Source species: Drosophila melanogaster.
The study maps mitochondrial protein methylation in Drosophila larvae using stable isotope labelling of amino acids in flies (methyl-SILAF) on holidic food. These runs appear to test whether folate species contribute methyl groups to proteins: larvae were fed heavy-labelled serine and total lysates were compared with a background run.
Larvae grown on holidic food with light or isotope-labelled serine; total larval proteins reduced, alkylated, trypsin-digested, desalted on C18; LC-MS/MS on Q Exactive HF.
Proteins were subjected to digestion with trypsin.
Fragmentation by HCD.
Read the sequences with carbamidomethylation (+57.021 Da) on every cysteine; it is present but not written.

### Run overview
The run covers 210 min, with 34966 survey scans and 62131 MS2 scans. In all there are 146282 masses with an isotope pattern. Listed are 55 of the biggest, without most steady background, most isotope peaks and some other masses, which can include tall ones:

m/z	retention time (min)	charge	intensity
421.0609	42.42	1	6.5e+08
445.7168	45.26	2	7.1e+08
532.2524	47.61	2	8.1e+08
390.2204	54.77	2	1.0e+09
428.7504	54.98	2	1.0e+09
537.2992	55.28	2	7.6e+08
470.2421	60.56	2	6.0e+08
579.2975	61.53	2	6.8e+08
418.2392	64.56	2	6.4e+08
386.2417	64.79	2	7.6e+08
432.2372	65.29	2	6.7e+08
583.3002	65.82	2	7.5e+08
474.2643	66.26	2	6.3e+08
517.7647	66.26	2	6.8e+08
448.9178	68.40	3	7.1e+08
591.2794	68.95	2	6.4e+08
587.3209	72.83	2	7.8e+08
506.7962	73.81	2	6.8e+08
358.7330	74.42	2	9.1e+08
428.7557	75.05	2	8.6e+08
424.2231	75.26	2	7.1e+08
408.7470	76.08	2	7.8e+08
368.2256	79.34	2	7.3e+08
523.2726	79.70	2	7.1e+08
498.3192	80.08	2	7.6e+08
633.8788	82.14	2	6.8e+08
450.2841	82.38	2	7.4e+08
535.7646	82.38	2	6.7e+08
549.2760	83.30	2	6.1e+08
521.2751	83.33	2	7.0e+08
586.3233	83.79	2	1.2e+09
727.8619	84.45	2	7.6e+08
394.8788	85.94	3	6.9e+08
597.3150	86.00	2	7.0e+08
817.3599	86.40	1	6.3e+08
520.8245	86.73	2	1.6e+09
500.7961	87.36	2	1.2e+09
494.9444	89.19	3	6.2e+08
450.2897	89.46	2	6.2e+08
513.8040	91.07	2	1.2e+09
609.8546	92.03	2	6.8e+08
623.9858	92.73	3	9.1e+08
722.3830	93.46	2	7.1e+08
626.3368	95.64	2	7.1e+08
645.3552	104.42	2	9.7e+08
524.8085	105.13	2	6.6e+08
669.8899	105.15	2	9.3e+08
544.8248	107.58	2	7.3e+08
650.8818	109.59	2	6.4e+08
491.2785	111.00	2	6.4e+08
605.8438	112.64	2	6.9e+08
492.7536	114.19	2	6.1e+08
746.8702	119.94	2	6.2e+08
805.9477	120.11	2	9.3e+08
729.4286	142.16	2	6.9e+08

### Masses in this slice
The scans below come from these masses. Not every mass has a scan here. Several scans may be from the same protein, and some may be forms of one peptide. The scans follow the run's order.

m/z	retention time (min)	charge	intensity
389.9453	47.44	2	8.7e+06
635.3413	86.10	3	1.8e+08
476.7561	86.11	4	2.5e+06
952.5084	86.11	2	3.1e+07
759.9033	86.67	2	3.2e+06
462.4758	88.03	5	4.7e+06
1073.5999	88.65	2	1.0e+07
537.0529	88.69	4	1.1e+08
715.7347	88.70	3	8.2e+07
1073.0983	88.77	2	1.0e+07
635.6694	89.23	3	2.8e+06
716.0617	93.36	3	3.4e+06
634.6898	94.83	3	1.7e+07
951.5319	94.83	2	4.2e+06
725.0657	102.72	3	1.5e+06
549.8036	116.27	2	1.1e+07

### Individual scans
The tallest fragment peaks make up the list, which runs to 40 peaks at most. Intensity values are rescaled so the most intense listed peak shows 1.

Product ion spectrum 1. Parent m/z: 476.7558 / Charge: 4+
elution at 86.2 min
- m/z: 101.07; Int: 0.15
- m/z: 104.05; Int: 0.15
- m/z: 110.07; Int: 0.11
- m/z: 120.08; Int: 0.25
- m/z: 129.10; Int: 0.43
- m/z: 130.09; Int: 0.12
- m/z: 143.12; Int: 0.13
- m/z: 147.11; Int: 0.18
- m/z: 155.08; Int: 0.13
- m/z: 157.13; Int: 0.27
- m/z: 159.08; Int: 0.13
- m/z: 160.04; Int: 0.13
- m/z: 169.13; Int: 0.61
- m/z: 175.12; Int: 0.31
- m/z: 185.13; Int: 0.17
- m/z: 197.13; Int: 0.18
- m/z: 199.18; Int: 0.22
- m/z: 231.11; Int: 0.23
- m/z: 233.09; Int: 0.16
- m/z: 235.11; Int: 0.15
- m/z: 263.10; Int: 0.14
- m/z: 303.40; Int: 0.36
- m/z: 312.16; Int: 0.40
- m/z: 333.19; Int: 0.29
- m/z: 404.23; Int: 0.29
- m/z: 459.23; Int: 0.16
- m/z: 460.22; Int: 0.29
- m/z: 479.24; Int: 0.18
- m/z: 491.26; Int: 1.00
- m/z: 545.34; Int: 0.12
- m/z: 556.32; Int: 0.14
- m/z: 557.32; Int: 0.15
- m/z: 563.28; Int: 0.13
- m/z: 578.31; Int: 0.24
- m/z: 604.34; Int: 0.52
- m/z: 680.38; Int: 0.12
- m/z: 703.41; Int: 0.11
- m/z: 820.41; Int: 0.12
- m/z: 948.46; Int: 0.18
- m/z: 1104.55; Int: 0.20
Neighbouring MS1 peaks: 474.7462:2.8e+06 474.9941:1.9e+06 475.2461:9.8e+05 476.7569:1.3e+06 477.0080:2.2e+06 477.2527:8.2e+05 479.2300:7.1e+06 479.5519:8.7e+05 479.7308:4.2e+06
Top candidate: VNAGHVPGTDVGPVISAASR - 99%
From: Probable methylmalonate-semialdehyde/malonate-semialdehyde dehydrogenase [acylating], mitochondrial (CG17896, Q7KW39)
Annotation:
- m/z: 101.07; Int: 0.15 [?]
- m/z: 104.05; Int: 0.15 [?]
- m/z: 110.07; Int: 0.11 [Imm-H]
- m/z: 120.08; Int: 0.25 [?]
- m/z: 129.10; Int: 0.43 [?]
- m/z: 130.09; Int: 0.12 [?]
- m/z: 143.12; Int: 0.13 [?]
- m/z: 147.11; Int: 0.18 [?]
- m/z: 155.08; Int: 0.13 [?]
- m/z: 157.13; Int: 0.27 [?]
- m/z: 159.08; Int: 0.13 [?]
- m/z: 160.04; Int: 0.13 [?]
- m/z: 169.13; Int: 0.61 [?]
- m/z: 175.12; Int: 0.31 [y1]
- m/z: 185.13; Int: 0.17 [?]
- m/z: 197.13; Int: 0.18 [?]
- m/z: 199.18; Int: 0.22 [?]
- m/z: 231.11; Int: 0.23 [?]
- m/z: 233.09; Int: 0.16 [?]
- m/z: 235.11; Int: 0.15 [?]
- m/z: 263.10; Int: 0.14 [?]
- m/z: 303.40; Int: 0.36 [?]
- m/z: 312.16; Int: 0.40 [?]
- m/z: 333.19; Int: 0.29 [y3]
- m/z: 404.23; Int: 0.29 [y4]
- m/z: 459.23; Int: 0.16 [?]
- m/z: 460.22; Int: 0.29 [?]
- m/z: 479.24; Int: 0.18 [b5]
- m/z: 491.26; Int: 1.00 [y5]
- m/z: 545.34; Int: 0.12 [?]
- m/z: 556.32; Int: 0.14 [?]
- m/z: 557.32; Int: 0.15 [?]
- m/z: 563.28; Int: 0.13 [?]
- m/z: 578.31; Int: 0.24 [b6]
- m/z: 604.34; Int: 0.52 [y6]
- m/z: 680.38; Int: 0.12 [?]
- m/z: 703.41; Int: 0.11 [y7]
- m/z: 820.41; Int: 0.12 [?]
- m/z: 948.46; Int: 0.18 [b10]
- m/z: 1104.55; Int: 0.20 [b12]

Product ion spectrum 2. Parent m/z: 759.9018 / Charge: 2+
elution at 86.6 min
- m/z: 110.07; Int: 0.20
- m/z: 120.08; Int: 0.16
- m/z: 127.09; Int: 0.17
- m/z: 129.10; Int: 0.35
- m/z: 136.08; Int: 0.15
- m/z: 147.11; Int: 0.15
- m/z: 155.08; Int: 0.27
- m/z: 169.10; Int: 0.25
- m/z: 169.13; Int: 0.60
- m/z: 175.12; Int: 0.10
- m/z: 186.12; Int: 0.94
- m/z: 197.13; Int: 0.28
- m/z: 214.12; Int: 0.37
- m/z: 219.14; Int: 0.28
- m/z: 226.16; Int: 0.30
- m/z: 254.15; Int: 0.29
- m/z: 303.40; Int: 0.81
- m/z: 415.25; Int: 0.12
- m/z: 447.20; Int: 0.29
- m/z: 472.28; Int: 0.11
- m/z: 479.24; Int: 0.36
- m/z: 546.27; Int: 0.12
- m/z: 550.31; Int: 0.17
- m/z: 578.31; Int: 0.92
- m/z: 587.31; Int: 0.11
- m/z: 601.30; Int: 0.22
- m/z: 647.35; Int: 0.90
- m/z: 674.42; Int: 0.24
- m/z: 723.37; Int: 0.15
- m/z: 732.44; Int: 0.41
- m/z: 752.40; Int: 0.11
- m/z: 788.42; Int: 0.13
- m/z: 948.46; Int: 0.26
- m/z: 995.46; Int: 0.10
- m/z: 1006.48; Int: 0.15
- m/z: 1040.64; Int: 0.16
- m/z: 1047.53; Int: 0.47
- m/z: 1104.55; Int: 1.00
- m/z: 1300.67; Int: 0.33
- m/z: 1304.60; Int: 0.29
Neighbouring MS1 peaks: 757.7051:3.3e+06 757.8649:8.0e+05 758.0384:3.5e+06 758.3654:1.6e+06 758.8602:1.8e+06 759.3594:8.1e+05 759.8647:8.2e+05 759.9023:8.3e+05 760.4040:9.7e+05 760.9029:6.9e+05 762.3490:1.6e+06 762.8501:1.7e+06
Against scan 1, the neutral mass is about 385.21 Da lighter. Shared peaks include scan 1's b5, b6, b10 and b12. Shifted by that mass: scan 1's y6 to 219.14 (y2 here).
Top candidate: VNAGHVPGTDVGPVIS - 99%
From: Probable methylmalonate-semialdehyde/malonate-semialdehyde dehydrogenase [acylating], mitochondrial (CG17896, Q7KW39)
Annotation:
- m/z: 110.07; Int: 0.20 [Imm-H]
- m/z: 120.08; Int: 0.16 [?]
- m/z: 127.09; Int: 0.17 [int(PG-CO)]
- m/z: 129.10; Int: 0.35 [?]
- m/z: 136.08; Int: 0.15 [?]
- m/z: 147.11; Int: 0.15 [?]
- m/z: 155.08; Int: 0.27 [int(PG)]
- m/z: 169.10; Int: 0.25 [?]
- m/z: 169.13; Int: 0.60 [int(VP-CO)]
- m/z: 175.12; Int: 0.10 [?]
- m/z: 186.12; Int: 0.94 [a2]
- m/z: 197.13; Int: 0.28 [int(VP)]
- m/z: 214.12; Int: 0.37 [b2]
- m/z: 219.14; Int: 0.28 [y2]
- m/z: 226.16; Int: 0.30 [?]
- m/z: 254.15; Int: 0.29 [int(VPG)]
- m/z: 303.40; Int: 0.81 [?]
- m/z: 415.25; Int: 0.12 [y4]
- m/z: 447.20; Int: 0.29 [?]
- m/z: 472.28; Int: 0.11 [y5]
- m/z: 479.24; Int: 0.36 [b5]
- m/z: 546.27; Int: 0.12 [?]
- m/z: 550.31; Int: 0.17 [a6]
- m/z: 578.31; Int: 0.92 [b6]
- m/z: 587.31; Int: 0.11 [?]
- m/z: 601.30; Int: 0.22 [b13++]
- m/z: 647.35; Int: 0.90 [?]
- m/z: 674.42; Int: 0.24 [?]
- m/z: 723.37; Int: 0.15 [?]
- m/z: 732.44; Int: 0.41 [?]
- m/z: 752.40; Int: 0.11 [?]
- m/z: 788.42; Int: 0.13 [?]
- m/z: 948.46; Int: 0.26 [b10]
- m/z: 995.46; Int: 0.10 [?]
- m/z: 1006.48; Int: 0.15 [?]
- m/z: 1040.64; Int: 0.16 [?]
- m/z: 1047.53; Int: 0.47 [b11]
- m/z: 1104.55; Int: 1.00 [b12]
- m/z: 1300.67; Int: 0.33 [b14]
- m/z: 1304.60; Int: 0.29 [?]

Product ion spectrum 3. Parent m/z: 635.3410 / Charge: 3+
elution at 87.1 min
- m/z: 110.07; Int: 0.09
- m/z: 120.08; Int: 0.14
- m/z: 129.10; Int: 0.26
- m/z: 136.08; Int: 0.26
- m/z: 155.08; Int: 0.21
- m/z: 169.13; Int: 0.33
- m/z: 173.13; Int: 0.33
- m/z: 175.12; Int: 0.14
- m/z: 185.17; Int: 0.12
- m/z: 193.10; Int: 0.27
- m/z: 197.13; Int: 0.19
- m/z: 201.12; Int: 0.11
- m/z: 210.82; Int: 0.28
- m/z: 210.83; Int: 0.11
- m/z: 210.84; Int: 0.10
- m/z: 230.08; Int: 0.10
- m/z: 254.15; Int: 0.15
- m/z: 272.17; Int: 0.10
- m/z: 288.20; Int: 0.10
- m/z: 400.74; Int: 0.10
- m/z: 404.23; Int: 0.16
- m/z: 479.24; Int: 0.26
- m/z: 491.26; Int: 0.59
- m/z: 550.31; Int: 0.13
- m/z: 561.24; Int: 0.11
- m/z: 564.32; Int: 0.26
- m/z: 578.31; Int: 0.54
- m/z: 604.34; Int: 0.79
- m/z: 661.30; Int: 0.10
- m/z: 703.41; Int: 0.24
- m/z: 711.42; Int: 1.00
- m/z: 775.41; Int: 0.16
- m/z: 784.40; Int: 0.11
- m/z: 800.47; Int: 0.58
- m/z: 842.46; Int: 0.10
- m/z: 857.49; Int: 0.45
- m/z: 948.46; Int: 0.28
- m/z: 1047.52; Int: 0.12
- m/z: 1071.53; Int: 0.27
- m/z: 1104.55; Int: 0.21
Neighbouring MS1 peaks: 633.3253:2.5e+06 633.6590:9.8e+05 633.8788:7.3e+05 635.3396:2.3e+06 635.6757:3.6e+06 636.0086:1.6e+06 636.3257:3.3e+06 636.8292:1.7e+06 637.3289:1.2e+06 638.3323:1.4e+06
Same neutral mass as scan 1, in a different charge state. Recurring here: scan 1's b6, b10, b12, y1, y4, y5, y6 and y7.
Top candidate: VNAGHVPGTDVGPVISAASR - 99%
From: Probable methylmalonate-semialdehyde/malonate-semialdehyde dehydrogenase [acylating], mitochondrial (CG17896, Q7KW39)
Annotation:
- m/z: 110.07; Int: 0.09 [Imm-H]
- m/z: 120.08; Int: 0.14 [?]
- m/z: 129.10; Int: 0.26 [?]
- m/z: 136.08; Int: 0.26 [?]
- m/z: 155.08; Int: 0.21 [int(PG)]
- m/z: 169.13; Int: 0.33 [int(VP-CO)]
- m/z: 173.13; Int: 0.33 [int(IS-CO)]
- m/z: 175.12; Int: 0.14 [y1]
- m/z: 185.17; Int: 0.12 [?]
- m/z: 193.10; Int: 0.27 [?]
- m/z: 197.13; Int: 0.19 [int(VP)]
- m/z: 201.12; Int: 0.11 [int(IS)]
- m/z: 210.82; Int: 0.28 [?]
- m/z: 210.83; Int: 0.11 [?]
- m/z: 210.84; Int: 0.10 [?]
- m/z: 230.08; Int: 0.10 [?]
- m/z: 254.15; Int: 0.15 [int(VPG)]
- m/z: 272.17; Int: 0.10 [?]
- m/z: 288.20; Int: 0.10 [?]
- m/z: 400.74; Int: 0.10 [y8++]
- m/z: 404.23; Int: 0.16 [y4]
- m/z: 479.24; Int: 0.26 [b5]
- m/z: 491.26; Int: 0.59 [y5]
- m/z: 550.31; Int: 0.13 [a6]
- m/z: 561.24; Int: 0.11 [?]
- m/z: 564.32; Int: 0.26 [?]
- m/z: 578.31; Int: 0.54 [b6]
- m/z: 604.34; Int: 0.79 [y6]
- m/z: 661.30; Int: 0.10 [?]
- m/z: 703.41; Int: 0.24 [y7]
- m/z: 711.42; Int: 1.00 [?]
- m/z: 775.41; Int: 0.16 [?]
- m/z: 784.40; Int: 0.11 [?]
- m/z: 800.47; Int: 0.58 [y8]
- m/z: 842.46; Int: 0.10 [?]
- m/z: 857.49; Int: 0.45 [y9]
- m/z: 948.46; Int: 0.28 [b10]
- m/z: 1047.52; Int: 0.12 [b11]
- m/z: 1071.53; Int: 0.27 [?]
- m/z: 1104.55; Int: 0.21 [b12]

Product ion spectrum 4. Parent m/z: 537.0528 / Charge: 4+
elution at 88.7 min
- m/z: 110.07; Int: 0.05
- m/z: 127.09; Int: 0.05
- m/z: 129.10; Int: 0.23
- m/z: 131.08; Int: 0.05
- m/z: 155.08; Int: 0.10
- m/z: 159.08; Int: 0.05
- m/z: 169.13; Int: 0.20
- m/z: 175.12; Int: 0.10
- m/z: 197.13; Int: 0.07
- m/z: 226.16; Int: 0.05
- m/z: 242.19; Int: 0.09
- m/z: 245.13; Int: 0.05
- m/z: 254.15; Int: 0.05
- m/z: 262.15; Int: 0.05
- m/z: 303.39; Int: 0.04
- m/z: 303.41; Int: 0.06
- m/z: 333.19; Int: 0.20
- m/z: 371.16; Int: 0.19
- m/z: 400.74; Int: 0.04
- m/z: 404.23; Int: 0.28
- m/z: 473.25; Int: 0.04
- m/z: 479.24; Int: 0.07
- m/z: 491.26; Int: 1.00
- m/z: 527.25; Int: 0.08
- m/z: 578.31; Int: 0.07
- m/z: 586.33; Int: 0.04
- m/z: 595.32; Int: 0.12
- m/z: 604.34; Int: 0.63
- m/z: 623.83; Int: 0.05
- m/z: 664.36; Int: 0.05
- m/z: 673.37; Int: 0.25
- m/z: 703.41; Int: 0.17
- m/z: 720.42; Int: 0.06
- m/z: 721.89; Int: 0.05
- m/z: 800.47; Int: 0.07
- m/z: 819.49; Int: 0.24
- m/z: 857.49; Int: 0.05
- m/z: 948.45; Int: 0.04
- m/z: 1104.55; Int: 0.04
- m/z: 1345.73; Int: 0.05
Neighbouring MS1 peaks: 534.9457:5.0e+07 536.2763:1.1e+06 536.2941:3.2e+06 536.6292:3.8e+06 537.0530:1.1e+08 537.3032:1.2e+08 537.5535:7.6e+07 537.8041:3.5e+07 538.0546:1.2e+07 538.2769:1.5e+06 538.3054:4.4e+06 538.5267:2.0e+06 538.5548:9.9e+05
Relative to scan 3, this peptide measures about 241.18 Da heavier. Shared peaks include that scan's y1, y4, y5, y6, y7, y8, y8++ and y9. Moved by the same mass: scan 3's b5 to 720.42 (b7 here), b6 to 819.49 (b8 here), b12 to 1345.73 (b14 here).
Top candidate: LKVNAGHVPGTDVGPVISAASR - 98%
From: Probable methylmalonate-semialdehyde/malonate-semialdehyde dehydrogenase [acylating], mitochondrial (CG17896, Q7KW39)
Annotation:
- m/z: 110.07; Int: 0.05 [Imm-H]
- m/z: 127.09; Int: 0.05 [int(PG-CO)]
- m/z: 129.10; Int: 0.23 [?]
- m/z: 131.08; Int: 0.05 [int(GT-CO)]
- m/z: 155.08; Int: 0.10 [int(PG)]
- m/z: 159.08; Int: 0.05 [int(GT)]
- m/z: 169.13; Int: 0.20 [int(VP-CO)]
- m/z: 175.12; Int: 0.10 [y1]
- m/z: 197.13; Int: 0.07 [int(VP)]
- m/z: 226.16; Int: 0.05 [?]
- m/z: 242.19; Int: 0.09 [b2]
- m/z: 245.13; Int: 0.05 [y2-NH3]
- m/z: 254.15; Int: 0.05 [int(VPG)]
- m/z: 262.15; Int: 0.05 [y2]
- m/z: 303.39; Int: 0.04 [?]
- m/z: 303.41; Int: 0.06 [?]
- m/z: 333.19; Int: 0.20 [y3]
- m/z: 371.16; Int: 0.19 [int(PGTD)]
- m/z: 400.74; Int: 0.04 [y8++]
- m/z: 404.23; Int: 0.28 [y4]
- m/z: 473.25; Int: 0.04 [y5-H2O]
- m/z: 479.24; Int: 0.07 [?]
- m/z: 491.26; Int: 1.00 [y5]
- m/z: 527.25; Int: 0.08 [int(PGTDVG)]
- m/z: 578.31; Int: 0.07 [y12-NH3++]
- m/z: 586.33; Int: 0.04 [y6-H2O]
- m/z: 595.32; Int: 0.12 [b12++]
- m/z: 604.34; Int: 0.63 [y6]
- m/z: 623.83; Int: 0.05 [?]
- m/z: 664.36; Int: 0.05 [b14-H2O++]
- m/z: 673.37; Int: 0.25 [b14++]
- m/z: 703.41; Int: 0.17 [y7]
- m/z: 720.42; Int: 0.06 [b7]
- m/z: 721.89; Int: 0.05 [b15++]
- m/z: 800.47; Int: 0.07 [y8]
- m/z: 819.49; Int: 0.24 [b8]
- m/z: 857.49; Int: 0.05 [y9]
- m/z: 948.45; Int: 0.04 [?]
- m/z: 1104.55; Int: 0.04 [?]
- m/z: 1345.73; Int: 0.05 [b14]

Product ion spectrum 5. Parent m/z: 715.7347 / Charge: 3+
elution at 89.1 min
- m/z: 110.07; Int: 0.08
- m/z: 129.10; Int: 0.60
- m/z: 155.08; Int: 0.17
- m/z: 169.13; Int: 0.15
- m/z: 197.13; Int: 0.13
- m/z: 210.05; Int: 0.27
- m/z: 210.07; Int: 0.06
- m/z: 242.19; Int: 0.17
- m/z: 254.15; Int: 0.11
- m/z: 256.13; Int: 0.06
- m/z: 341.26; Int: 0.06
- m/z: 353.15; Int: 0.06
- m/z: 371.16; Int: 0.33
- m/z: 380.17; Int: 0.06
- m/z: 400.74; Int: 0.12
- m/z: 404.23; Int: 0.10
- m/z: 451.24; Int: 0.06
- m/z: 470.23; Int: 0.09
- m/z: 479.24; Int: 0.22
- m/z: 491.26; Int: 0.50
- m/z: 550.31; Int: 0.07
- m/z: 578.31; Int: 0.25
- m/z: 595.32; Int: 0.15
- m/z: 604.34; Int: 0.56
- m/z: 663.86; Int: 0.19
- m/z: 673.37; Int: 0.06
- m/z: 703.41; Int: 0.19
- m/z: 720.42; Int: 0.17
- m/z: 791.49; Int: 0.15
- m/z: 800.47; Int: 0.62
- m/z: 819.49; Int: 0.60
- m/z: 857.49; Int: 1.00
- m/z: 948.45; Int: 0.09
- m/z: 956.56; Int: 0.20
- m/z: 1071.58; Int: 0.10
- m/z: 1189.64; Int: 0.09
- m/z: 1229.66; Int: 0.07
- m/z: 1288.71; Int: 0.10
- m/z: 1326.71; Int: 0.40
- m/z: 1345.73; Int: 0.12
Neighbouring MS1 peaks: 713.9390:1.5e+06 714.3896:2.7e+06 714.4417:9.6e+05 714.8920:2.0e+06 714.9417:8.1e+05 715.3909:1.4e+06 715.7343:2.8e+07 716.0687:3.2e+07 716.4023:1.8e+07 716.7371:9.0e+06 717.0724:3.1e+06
The same neutral mass as scan 4, in a different charge state and at about the same time. Recurring here: scan 4's b14++, y4, y5, y6, y7, y8, y8++ and y9.
Top candidate: LKVNAGHVPGTDVGPVISAASR - 98%
From: Probable methylmalonate-semialdehyde/malonate-semialdehyde dehydrogenase [acylating], mitochondrial (CG17896, Q7KW39)
Annotation:
- m/z: 110.07; Int: 0.08 [Imm-H]
- m/z: 129.10; Int: 0.60 [?]
- m/z: 155.08; Int: 0.17 [int(PG)]
- m/z: 169.13; Int: 0.15 [int(VP-CO)]
- m/z: 197.13; Int: 0.13 [int(VP)]
- m/z: 210.05; Int: 0.27 [?]
- m/z: 210.07; Int: 0.06 [?]
- m/z: 242.19; Int: 0.17 [b2]
- m/z: 254.15; Int: 0.11 [int(VPG)]
- m/z: 256.13; Int: 0.06 [int(PGT)]
- m/z: 341.26; Int: 0.06 [b3]
- m/z: 353.15; Int: 0.06 [?]
- m/z: 371.16; Int: 0.33 [int(PGTD)]
- m/z: 380.17; Int: 0.06 [int(NAGH)]
- m/z: 400.74; Int: 0.12 [y8++]
- m/z: 404.23; Int: 0.10 [y4]
- m/z: 451.24; Int: 0.06 [?]
- m/z: 470.23; Int: 0.09 [int(PGTDV)]
- m/z: 479.24; Int: 0.22 [?]
- m/z: 491.26; Int: 0.50 [y5]
- m/z: 550.31; Int: 0.07 [?]
- m/z: 578.31; Int: 0.25 [y12-NH3++]
- m/z: 595.32; Int: 0.15 [b12++]
- m/z: 604.34; Int: 0.56 [y6]
- m/z: 663.86; Int: 0.19 [y14++]
- m/z: 673.37; Int: 0.06 [b14++]
- m/z: 703.41; Int: 0.19 [y7]
- m/z: 720.42; Int: 0.17 [b7]
- m/z: 791.49; Int: 0.15 [a8]
- m/z: 800.47; Int: 0.62 [y8]
- m/z: 819.49; Int: 0.60 [b8]
- m/z: 857.49; Int: 1.00 [y9]
- m/z: 948.45; Int: 0.09 [?]
- m/z: 956.56; Int: 0.20 [y10]
- m/z: 1071.58; Int: 0.10 [y11]
- m/z: 1189.64; Int: 0.09 [b12]
- m/z: 1229.66; Int: 0.07 [y13]
- m/z: 1288.71; Int: 0.10 [b13]
- m/z: 1326.71; Int: 0.40 [y14]
- m/z: 1345.73; Int: 0.12 [b14]

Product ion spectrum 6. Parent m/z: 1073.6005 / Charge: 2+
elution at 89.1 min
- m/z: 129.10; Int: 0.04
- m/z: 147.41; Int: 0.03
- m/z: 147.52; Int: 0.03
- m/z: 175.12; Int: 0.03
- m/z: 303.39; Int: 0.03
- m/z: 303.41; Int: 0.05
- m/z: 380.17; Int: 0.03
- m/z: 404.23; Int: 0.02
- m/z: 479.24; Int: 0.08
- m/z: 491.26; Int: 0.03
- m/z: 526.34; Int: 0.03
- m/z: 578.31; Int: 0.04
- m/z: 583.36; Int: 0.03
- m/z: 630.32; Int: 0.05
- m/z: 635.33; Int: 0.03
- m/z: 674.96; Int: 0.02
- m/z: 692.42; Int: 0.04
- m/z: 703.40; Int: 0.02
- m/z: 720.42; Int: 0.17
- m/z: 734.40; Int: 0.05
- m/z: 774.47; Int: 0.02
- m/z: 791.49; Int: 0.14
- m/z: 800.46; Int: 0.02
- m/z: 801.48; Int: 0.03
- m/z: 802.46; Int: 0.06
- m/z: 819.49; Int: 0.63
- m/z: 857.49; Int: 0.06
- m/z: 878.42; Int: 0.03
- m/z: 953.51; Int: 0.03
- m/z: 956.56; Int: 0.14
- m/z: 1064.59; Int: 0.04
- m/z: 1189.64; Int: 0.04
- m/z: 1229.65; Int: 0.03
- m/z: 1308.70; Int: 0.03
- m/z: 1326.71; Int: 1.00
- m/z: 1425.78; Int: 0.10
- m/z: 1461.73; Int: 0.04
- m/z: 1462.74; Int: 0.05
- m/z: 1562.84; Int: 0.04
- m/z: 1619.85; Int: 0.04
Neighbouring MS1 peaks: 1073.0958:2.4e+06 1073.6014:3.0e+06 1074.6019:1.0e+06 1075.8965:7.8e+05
Top candidate: LKVNAGHVPGTDVGPVISAASR with an M+1 precursor - 99%
From: Probable methylmalonate-semialdehyde/malonate-semialdehyde dehydrogenase [acylating], mitochondrial (CG17896, Q7KW39)
Annotation:
- m/z: 129.10; Int: 0.04 [?]
- m/z: 147.41; Int: 0.03 [?]
- m/z: 147.52; Int: 0.03 [?]
- m/z: 175.12; Int: 0.03 [y1]
- m/z: 303.39; Int: 0.03 [?]
- m/z: 303.41; Int: 0.05 [?]
- m/z: 380.17; Int: 0.03 [int(NAGH)]
- m/z: 404.23; Int: 0.02 [y4]
- m/z: 479.24; Int: 0.08 [?]
- m/z: 491.26; Int: 0.03 [y5]
- m/z: 526.34; Int: 0.03 [b5]
- m/z: 578.31; Int: 0.04 [y12-NH3++]
- m/z: 583.36; Int: 0.03 [b6]
- m/z: 630.32; Int: 0.05 [?]
- m/z: 635.33; Int: 0.03 [?]
- m/z: 674.96; Int: 0.02 [?]
- m/z: 692.42; Int: 0.04 [a7]
- m/z: 703.40; Int: 0.02 [?]
- m/z: 720.42; Int: 0.17 [b7]
- m/z: 734.40; Int: 0.05 [?]
- m/z: 774.47; Int: 0.02 [?]
- m/z: 791.49; Int: 0.14 [a8]
- m/z: 800.46; Int: 0.02 [y8]
- m/z: 801.48; Int: 0.03 [b8-H2O]
- m/z: 802.46; Int: 0.06 [b8-NH3]
- m/z: 819.49; Int: 0.63 [b8]
- m/z: 857.49; Int: 0.06 [y9]
- m/z: 878.42; Int: 0.03 [?]
- m/z: 953.51; Int: 0.03 [?]
- m/z: 956.56; Int: 0.14 [y10]
- m/z: 1064.59; Int: 0.04 [?]
- m/z: 1189.64; Int: 0.04 [b12]
- m/z: 1229.65; Int: 0.03 [y13]
- m/z: 1308.70; Int: 0.03 [y14-H2O]
- m/z: 1326.71; Int: 1.00 [y14]
- m/z: 1425.78; Int: 0.10 [y15]
- m/z: 1461.73; Int: 0.04 [?]
- m/z: 1462.74; Int: 0.05 [?]
- m/z: 1562.84; Int: 0.04 [y16]
- m/z: 1619.85; Int: 0.04 [y17]

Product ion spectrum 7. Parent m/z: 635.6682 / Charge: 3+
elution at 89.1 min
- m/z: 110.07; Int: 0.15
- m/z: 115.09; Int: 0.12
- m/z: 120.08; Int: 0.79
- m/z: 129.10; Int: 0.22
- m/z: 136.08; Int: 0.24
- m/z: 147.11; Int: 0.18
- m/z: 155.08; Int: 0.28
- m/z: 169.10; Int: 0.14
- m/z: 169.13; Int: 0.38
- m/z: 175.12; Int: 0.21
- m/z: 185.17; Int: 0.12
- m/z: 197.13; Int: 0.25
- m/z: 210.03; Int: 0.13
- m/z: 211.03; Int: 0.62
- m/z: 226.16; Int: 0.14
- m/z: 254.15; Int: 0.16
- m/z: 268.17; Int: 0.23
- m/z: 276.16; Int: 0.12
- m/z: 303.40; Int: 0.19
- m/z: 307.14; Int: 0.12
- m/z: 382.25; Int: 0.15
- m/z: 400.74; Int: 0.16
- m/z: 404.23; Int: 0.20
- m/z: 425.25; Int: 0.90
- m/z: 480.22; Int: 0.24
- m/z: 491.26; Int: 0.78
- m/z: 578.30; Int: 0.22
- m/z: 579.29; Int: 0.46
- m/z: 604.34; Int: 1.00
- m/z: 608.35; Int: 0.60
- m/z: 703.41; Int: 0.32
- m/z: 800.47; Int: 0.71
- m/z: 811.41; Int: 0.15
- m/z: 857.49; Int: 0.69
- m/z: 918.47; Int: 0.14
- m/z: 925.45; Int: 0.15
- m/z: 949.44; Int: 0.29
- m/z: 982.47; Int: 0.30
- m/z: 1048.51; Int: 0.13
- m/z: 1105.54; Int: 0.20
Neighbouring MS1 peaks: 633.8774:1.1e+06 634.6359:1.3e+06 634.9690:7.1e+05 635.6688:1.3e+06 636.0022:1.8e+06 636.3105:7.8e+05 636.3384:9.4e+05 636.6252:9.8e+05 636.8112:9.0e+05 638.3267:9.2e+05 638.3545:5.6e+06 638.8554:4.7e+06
Compared with scan 3, the neutral mass is about 0.98 Da heavier. The peaks in common include that scan's y1, y4, y5, y6, y7, y8, y8++ and y9. Moved by the same mass: scan 3's b5 to 480.22, b6 to 579.29, b10 to 949.44, b11 to 1048.51, b12 to 1105.54.
Top candidate: VN[Deamidated]AGHVPGTDVGPVISAASR - 95%
From: Probable methylmalonate-semialdehyde/malonate-semialdehyde dehydrogenase [acylating], mitochondrial (CG17896, Q7KW39)
Annotation:
- m/z: 110.07; Int: 0.15 [Imm-H]
- m/z: 115.09; Int: 0.12 [?]
- m/z: 120.08; Int: 0.79 [?]
- m/z: 129.10; Int: 0.22 [?]
- m/z: 136.08; Int: 0.24 [?]
- m/z: 147.11; Int: 0.18 [?]
- m/z: 155.08; Int: 0.28 [int(PG)]
- m/z: 169.10; Int: 0.14 [?]
- m/z: 169.13; Int: 0.38 [int(VP-CO)]
- m/z: 175.12; Int: 0.21 [y1]
- m/z: 185.17; Int: 0.12 [?]
- m/z: 197.13; Int: 0.25 [int(VP)]
- m/z: 210.03; Int: 0.13 [?]
- m/z: 211.03; Int: 0.62 [?]
- m/z: 226.16; Int: 0.14 [?]
- m/z: 254.15; Int: 0.16 [int(VPG)]
- m/z: 268.17; Int: 0.23 [?]
- m/z: 276.16; Int: 0.12 [?]
- m/z: 303.40; Int: 0.19 [?]
- m/z: 307.14; Int: 0.12 [?]
- m/z: 382.25; Int: 0.15 [?]
- m/z: 400.74; Int: 0.16 [y8++]
- m/z: 404.23; Int: 0.20 [y4]
- m/z: 425.25; Int: 0.90 [?]
- m/z: 480.22; Int: 0.24 [b5]
- m/z: 491.26; Int: 0.78 [y5]
- m/z: 578.30; Int: 0.22 [y12-NH3++]
- m/z: 579.29; Int: 0.46 [b6]
- m/z: 604.34; Int: 1.00 [y6]
- m/z: 608.35; Int: 0.60 [?]
- m/z: 703.41; Int: 0.32 [y7]
- m/z: 800.47; Int: 0.71 [y8]
- m/z: 811.41; Int: 0.15 [?]
- m/z: 857.49; Int: 0.69 [y9]
- m/z: 918.47; Int: 0.14 [?]
- m/z: 925.45; Int: 0.15 [?]
- m/z: 949.44; Int: 0.29 [b10]
- m/z: 982.47; Int: 0.30 [?]
- m/z: 1048.51; Int: 0.13 [b11]
- m/z: 1105.54; Int: 0.20 [b12]

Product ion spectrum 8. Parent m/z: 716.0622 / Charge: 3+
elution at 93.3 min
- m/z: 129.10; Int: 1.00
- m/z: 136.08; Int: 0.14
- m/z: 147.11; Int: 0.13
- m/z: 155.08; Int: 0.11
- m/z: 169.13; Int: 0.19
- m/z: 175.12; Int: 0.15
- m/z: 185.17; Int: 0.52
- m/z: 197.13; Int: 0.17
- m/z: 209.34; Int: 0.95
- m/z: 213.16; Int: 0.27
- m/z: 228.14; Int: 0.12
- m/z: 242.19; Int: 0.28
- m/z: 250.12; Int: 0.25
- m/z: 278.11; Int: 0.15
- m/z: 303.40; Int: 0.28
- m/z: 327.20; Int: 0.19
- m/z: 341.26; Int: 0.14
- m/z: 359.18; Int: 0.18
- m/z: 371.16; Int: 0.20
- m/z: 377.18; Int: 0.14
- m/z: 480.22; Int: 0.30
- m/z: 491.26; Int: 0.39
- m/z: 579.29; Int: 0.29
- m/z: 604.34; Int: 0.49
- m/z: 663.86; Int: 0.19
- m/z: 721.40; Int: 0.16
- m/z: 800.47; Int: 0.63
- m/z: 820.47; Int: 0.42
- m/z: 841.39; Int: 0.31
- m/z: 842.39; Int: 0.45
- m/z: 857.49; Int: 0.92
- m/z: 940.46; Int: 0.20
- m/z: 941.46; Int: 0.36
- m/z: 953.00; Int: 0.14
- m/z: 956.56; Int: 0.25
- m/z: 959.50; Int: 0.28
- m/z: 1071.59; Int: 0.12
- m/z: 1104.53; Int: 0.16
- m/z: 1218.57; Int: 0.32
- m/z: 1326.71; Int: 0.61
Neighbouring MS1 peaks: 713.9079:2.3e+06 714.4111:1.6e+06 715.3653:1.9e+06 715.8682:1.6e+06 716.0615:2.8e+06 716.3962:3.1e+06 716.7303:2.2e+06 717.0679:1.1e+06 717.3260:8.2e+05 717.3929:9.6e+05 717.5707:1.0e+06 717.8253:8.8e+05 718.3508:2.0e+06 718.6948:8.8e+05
Relative to scan 5, the neutral mass is about 0.98 Da heavier. The peaks in common include scan 5's y5, y6, y8, y9, y10, y11, y14 and y14++. Moved by the same mass: scan 5's b7 to 721.40, b8 to 820.47.
Top candidate: LKVN[Deamidated]AGHVPGTDVGPVISAASR - 90%
From: Probable methylmalonate-semialdehyde/malonate-semialdehyde dehydrogenase [acylating], mitochondrial (CG17896, Q7KW39)
Annotation:
- m/z: 129.10; Int: 1.00 [?]
- m/z: 136.08; Int: 0.14 [?]
- m/z: 147.11; Int: 0.13 [?]
- m/z: 155.08; Int: 0.11 [?]
- m/z: 169.13; Int: 0.19 [?]
- m/z: 175.12; Int: 0.15 [y1]
- m/z: 185.17; Int: 0.52 [?]
- m/z: 197.13; Int: 0.17 [?]
- m/z: 209.34; Int: 0.95 [?]
- m/z: 213.16; Int: 0.27 [?]
- m/z: 228.14; Int: 0.12 [?]
- m/z: 242.19; Int: 0.28 [b2]
- m/z: 250.12; Int: 0.25 [?]
- m/z: 278.11; Int: 0.15 [?]
- m/z: 303.40; Int: 0.28 [?]
- m/z: 327.20; Int: 0.19 [?]
- m/z: 341.26; Int: 0.14 [b3]
- m/z: 359.18; Int: 0.18 [?]
- m/z: 371.16; Int: 0.20 [int(PGTD)]
- m/z: 377.18; Int: 0.14 [?]
- m/z: 480.22; Int: 0.30 [?]
- m/z: 491.26; Int: 0.39 [y5]
- m/z: 579.29; Int: 0.29 [?]
- m/z: 604.34; Int: 0.49 [y6]
- m/z: 663.86; Int: 0.19 [y14++]
- m/z: 721.40; Int: 0.16 [b7]
- m/z: 800.47; Int: 0.63 [y8]
- m/z: 820.47; Int: 0.42 [b8]
- m/z: 841.39; Int: 0.31 [?]
- m/z: 842.39; Int: 0.45 [?]
- m/z: 857.49; Int: 0.92 [y9]
- m/z: 940.46; Int: 0.20 [?]
- m/z: 941.46; Int: 0.36 [?]
- m/z: 953.00; Int: 0.14 [y20++]
- m/z: 956.56; Int: 0.25 [y10]
- m/z: 959.50; Int: 0.28 [?]
- m/z: 1071.59; Int: 0.12 [y11]
- m/z: 1104.53; Int: 0.16 [?]
- m/z: 1218.57; Int: 0.32 [?]
- m/z: 1326.71; Int: 0.61 [y14]

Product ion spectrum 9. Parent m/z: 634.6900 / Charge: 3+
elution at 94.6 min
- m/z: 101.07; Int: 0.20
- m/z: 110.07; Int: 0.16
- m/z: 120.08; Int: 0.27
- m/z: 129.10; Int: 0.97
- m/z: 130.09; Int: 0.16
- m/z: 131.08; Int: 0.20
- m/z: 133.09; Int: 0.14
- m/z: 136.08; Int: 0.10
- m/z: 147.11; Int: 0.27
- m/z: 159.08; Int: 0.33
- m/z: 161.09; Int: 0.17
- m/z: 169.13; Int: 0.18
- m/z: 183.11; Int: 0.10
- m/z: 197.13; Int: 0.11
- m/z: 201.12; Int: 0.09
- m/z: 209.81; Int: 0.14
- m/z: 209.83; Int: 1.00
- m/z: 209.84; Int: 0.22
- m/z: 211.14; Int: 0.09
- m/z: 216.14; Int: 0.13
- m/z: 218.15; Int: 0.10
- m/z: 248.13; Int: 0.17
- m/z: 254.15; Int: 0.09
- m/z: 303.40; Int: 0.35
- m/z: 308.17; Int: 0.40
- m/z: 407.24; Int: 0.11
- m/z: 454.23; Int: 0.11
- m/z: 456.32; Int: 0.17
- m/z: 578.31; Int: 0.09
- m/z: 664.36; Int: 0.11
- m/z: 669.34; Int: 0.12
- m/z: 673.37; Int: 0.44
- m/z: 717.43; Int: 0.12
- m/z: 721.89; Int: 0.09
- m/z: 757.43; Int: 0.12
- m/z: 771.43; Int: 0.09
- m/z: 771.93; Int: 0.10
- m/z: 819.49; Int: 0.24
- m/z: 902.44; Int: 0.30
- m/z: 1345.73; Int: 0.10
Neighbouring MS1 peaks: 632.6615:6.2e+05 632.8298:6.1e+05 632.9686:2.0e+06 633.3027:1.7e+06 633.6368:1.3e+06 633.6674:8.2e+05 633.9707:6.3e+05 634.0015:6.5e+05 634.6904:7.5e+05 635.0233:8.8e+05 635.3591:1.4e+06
Compared with scan 4, the neutral mass is about 243.13 Da lighter. Recurring here: that scan's b8, b14, b14++ and b15++. Shifted by that mass: scan 4's y4 to 161.09 (y2 here), y5 to 248.13 (y3 here).
Top candidate: LKVNAGHVPGTDVGPVISAA - 90%
From: Probable methylmalonate-semialdehyde/malonate-semialdehyde dehydrogenase [acylating], mitochondrial (CG17896, Q7KW39)
Annotation:
- m/z: 101.07; Int: 0.20 [?]
- m/z: 110.07; Int: 0.16 [Imm-H]
- m/z: 120.08; Int: 0.27 [?]
- m/z: 129.10; Int: 0.97 [?]
- m/z: 130.09; Int: 0.16 [?]
- m/z: 131.08; Int: 0.20 [?]
- m/z: 133.09; Int: 0.14 [?]
- m/z: 136.08; Int: 0.10 [?]
- m/z: 147.11; Int: 0.27 [?]
- m/z: 159.08; Int: 0.33 [?]
- m/z: 161.09; Int: 0.17 [y2]
- m/z: 169.13; Int: 0.18 [?]
- m/z: 183.11; Int: 0.10 [?]
- m/z: 197.13; Int: 0.11 [?]
- m/z: 201.12; Int: 0.09 [?]
- m/z: 209.81; Int: 0.14 [?]
- m/z: 209.83; Int: 1.00 [?]
- m/z: 209.84; Int: 0.22 [?]
- m/z: 211.14; Int: 0.09 [?]
- m/z: 216.14; Int: 0.13 [?]
- m/z: 218.15; Int: 0.10 [?]
- m/z: 248.13; Int: 0.17 [y3]
- m/z: 254.15; Int: 0.09 [?]
- m/z: 303.40; Int: 0.35 [?]
- m/z: 308.17; Int: 0.40 [?]
- m/z: 407.24; Int: 0.11 [?]
- m/z: 454.23; Int: 0.11 [?]
- m/z: 456.32; Int: 0.17 [?]
- m/z: 578.31; Int: 0.09 [?]
- m/z: 664.36; Int: 0.11 [b14-H2O++]
- m/z: 669.34; Int: 0.12 [?]
- m/z: 673.37; Int: 0.44 [b14++]
- m/z: 717.43; Int: 0.12 [?]
- m/z: 721.89; Int: 0.09 [b15++]
- m/z: 757.43; Int: 0.12 [?]
- m/z: 771.43; Int: 0.09 [b16++]
- m/z: 771.93; Int: 0.10 [b16++ isotope]
- m/z: 819.49; Int: 0.24 [b8]
- m/z: 902.44; Int: 0.30 [?]
- m/z: 1345.73; Int: 0.10 [b14]

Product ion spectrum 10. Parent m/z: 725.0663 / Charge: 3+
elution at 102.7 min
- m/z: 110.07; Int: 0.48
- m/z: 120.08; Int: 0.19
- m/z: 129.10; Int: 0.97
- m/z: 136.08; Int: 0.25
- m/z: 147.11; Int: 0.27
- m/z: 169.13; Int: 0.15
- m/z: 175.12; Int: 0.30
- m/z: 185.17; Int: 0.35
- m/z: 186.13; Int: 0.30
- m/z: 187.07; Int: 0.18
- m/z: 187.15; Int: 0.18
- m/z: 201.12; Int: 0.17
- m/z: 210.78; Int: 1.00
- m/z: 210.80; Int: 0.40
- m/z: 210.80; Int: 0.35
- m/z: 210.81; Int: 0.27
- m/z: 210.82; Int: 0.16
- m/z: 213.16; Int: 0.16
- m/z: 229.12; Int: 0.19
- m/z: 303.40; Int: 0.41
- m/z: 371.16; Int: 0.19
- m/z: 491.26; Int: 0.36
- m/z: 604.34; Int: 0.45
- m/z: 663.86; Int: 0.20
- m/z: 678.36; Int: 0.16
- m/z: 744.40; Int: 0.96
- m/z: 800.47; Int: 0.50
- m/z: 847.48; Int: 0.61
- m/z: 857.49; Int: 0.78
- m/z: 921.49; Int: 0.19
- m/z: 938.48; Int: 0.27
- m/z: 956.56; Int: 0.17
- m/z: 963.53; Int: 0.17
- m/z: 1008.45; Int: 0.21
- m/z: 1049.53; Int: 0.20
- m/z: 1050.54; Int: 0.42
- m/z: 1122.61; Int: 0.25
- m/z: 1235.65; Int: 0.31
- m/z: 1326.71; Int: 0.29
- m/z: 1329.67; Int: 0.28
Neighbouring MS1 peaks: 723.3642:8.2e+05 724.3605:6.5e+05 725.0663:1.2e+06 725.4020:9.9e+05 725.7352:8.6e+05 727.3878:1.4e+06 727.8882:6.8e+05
Top candidate: unknown

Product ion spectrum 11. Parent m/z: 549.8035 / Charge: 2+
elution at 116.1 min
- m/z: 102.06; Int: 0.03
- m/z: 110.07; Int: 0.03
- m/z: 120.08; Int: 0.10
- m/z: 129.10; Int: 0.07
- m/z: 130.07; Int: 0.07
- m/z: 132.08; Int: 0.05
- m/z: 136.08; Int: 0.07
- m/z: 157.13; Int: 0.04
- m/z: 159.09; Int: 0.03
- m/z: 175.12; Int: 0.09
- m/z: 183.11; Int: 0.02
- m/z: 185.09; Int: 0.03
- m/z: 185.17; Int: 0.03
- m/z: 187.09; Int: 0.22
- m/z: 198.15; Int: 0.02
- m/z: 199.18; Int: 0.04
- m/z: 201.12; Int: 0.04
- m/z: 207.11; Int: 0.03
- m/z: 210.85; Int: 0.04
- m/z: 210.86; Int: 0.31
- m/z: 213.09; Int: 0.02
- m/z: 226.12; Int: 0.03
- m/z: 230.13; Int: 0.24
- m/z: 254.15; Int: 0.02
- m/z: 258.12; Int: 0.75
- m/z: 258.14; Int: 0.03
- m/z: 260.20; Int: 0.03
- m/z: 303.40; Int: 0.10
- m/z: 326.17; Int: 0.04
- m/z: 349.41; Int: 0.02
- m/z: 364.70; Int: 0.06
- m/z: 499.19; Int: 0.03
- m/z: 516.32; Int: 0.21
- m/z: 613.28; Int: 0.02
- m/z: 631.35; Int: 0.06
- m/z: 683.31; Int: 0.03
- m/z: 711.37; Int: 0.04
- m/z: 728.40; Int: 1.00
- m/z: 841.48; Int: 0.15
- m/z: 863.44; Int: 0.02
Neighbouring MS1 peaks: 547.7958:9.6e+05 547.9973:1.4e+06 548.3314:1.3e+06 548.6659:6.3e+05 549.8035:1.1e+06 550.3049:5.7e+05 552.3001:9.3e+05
Top candidate: AWIPDLVER - 99%
From: Probable methylmalonate-semialdehyde/malonate-semialdehyde dehydrogenase [acylating], mitochondrial (CG17896, Q7KW39)
Annotation:
- m/z: 102.06; Int: 0.03 [Imm-E]
- m/z: 110.07; Int: 0.03 [?]
- m/z: 120.08; Int: 0.10 [?]
- m/z: 129.10; Int: 0.07 [?]
- m/z: 130.07; Int: 0.07 [?]
- m/z: 132.08; Int: 0.05 [?]
- m/z: 136.08; Int: 0.07 [?]
- m/z: 157.13; Int: 0.04 [?]
- m/z: 159.09; Int: 0.03 [Imm-W]
- m/z: 175.12; Int: 0.09 [y1]
- m/z: 183.11; Int: 0.02 [?]
- m/z: 185.09; Int: 0.03 [int(PD-CO)]
- m/z: 185.17; Int: 0.03 [?]
- m/z: 187.09; Int: 0.22 [?]
- m/z: 198.15; Int: 0.02 [?]
- m/z: 199.18; Int: 0.04 [?]
- m/z: 201.12; Int: 0.04 [?]
- m/z: 207.11; Int: 0.03 [?]
- m/z: 210.85; Int: 0.04 [?]
- m/z: 210.86; Int: 0.31 [?]
- m/z: 213.09; Int: 0.02 [int(PD)]
- m/z: 226.12; Int: 0.03 [?]
- m/z: 230.13; Int: 0.24 [a2]
- m/z: 254.15; Int: 0.02 [?]
- m/z: 258.12; Int: 0.75 [b2]
- m/z: 258.14; Int: 0.03 [?]
- m/z: 260.20; Int: 0.03 [?]
- m/z: 303.40; Int: 0.10 [?]
- m/z: 326.17; Int: 0.04 [int(IPD)]
- m/z: 349.41; Int: 0.02 [?]
- m/z: 364.70; Int: 0.06 [y6++]
- m/z: 499.19; Int: 0.03 [?]
- m/z: 516.32; Int: 0.21 [y4]
- m/z: 613.28; Int: 0.02 [?]
- m/z: 631.35; Int: 0.06 [y5]
- m/z: 683.31; Int: 0.03 [?]
- m/z: 711.37; Int: 0.04 [y6-NH3]
- m/z: 728.40; Int: 1.00 [y6]
- m/z: 841.48; Int: 0.15 [y7]
- m/z: 863.44; Int: 0.02 [?]

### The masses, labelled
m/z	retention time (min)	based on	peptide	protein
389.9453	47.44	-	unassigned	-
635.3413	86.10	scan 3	VNAGHVPGTDVGPVISAASR	CG17896
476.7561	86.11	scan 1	VNAGHVPGTDVGPVISAASR	CG17896
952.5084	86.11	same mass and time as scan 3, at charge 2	VNAGHVPGTDVGPVISAASR	CG17896
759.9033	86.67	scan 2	VNAGHVPGTDVGPVIS	CG17896
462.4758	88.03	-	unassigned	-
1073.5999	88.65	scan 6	LKVNAGHVPGTDVGPVISAASR with an M+1 precursor	CG17896
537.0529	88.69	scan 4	LKVNAGHVPGTDVGPVISAASR	CG17896
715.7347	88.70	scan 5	LKVNAGHVPGTDVGPVISAASR	CG17896
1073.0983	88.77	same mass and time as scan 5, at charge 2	LKVNAGHVPGTDVGPVISAASR	CG17896
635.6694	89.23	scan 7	VN[Deamidated]AGHVPGTDVGPVISAASR	CG17896
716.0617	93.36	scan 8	LKVN[Deamidated]AGHVPGTDVGPVISAASR	CG17896
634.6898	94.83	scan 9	LKVNAGHVPGTDVGPVISAA	CG17896
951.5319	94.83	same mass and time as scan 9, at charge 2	LKVNAGHVPGTDVGPVISAA	CG17896
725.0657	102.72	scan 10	unassigned	-
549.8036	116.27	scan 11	AWIPDLVER	CG17896

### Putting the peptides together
- Scans 1, 2, 3, 4, 5, 6, 7, 8, 9 and 11: 5 peptides of Probable methylmalonate-semialdehyde/malonate-semialdehyde dehydrogenase [acylating], mitochondrial (CG17896, Q7KW39). These scans cover residues 317-325 and 329-350 of its 520 residues.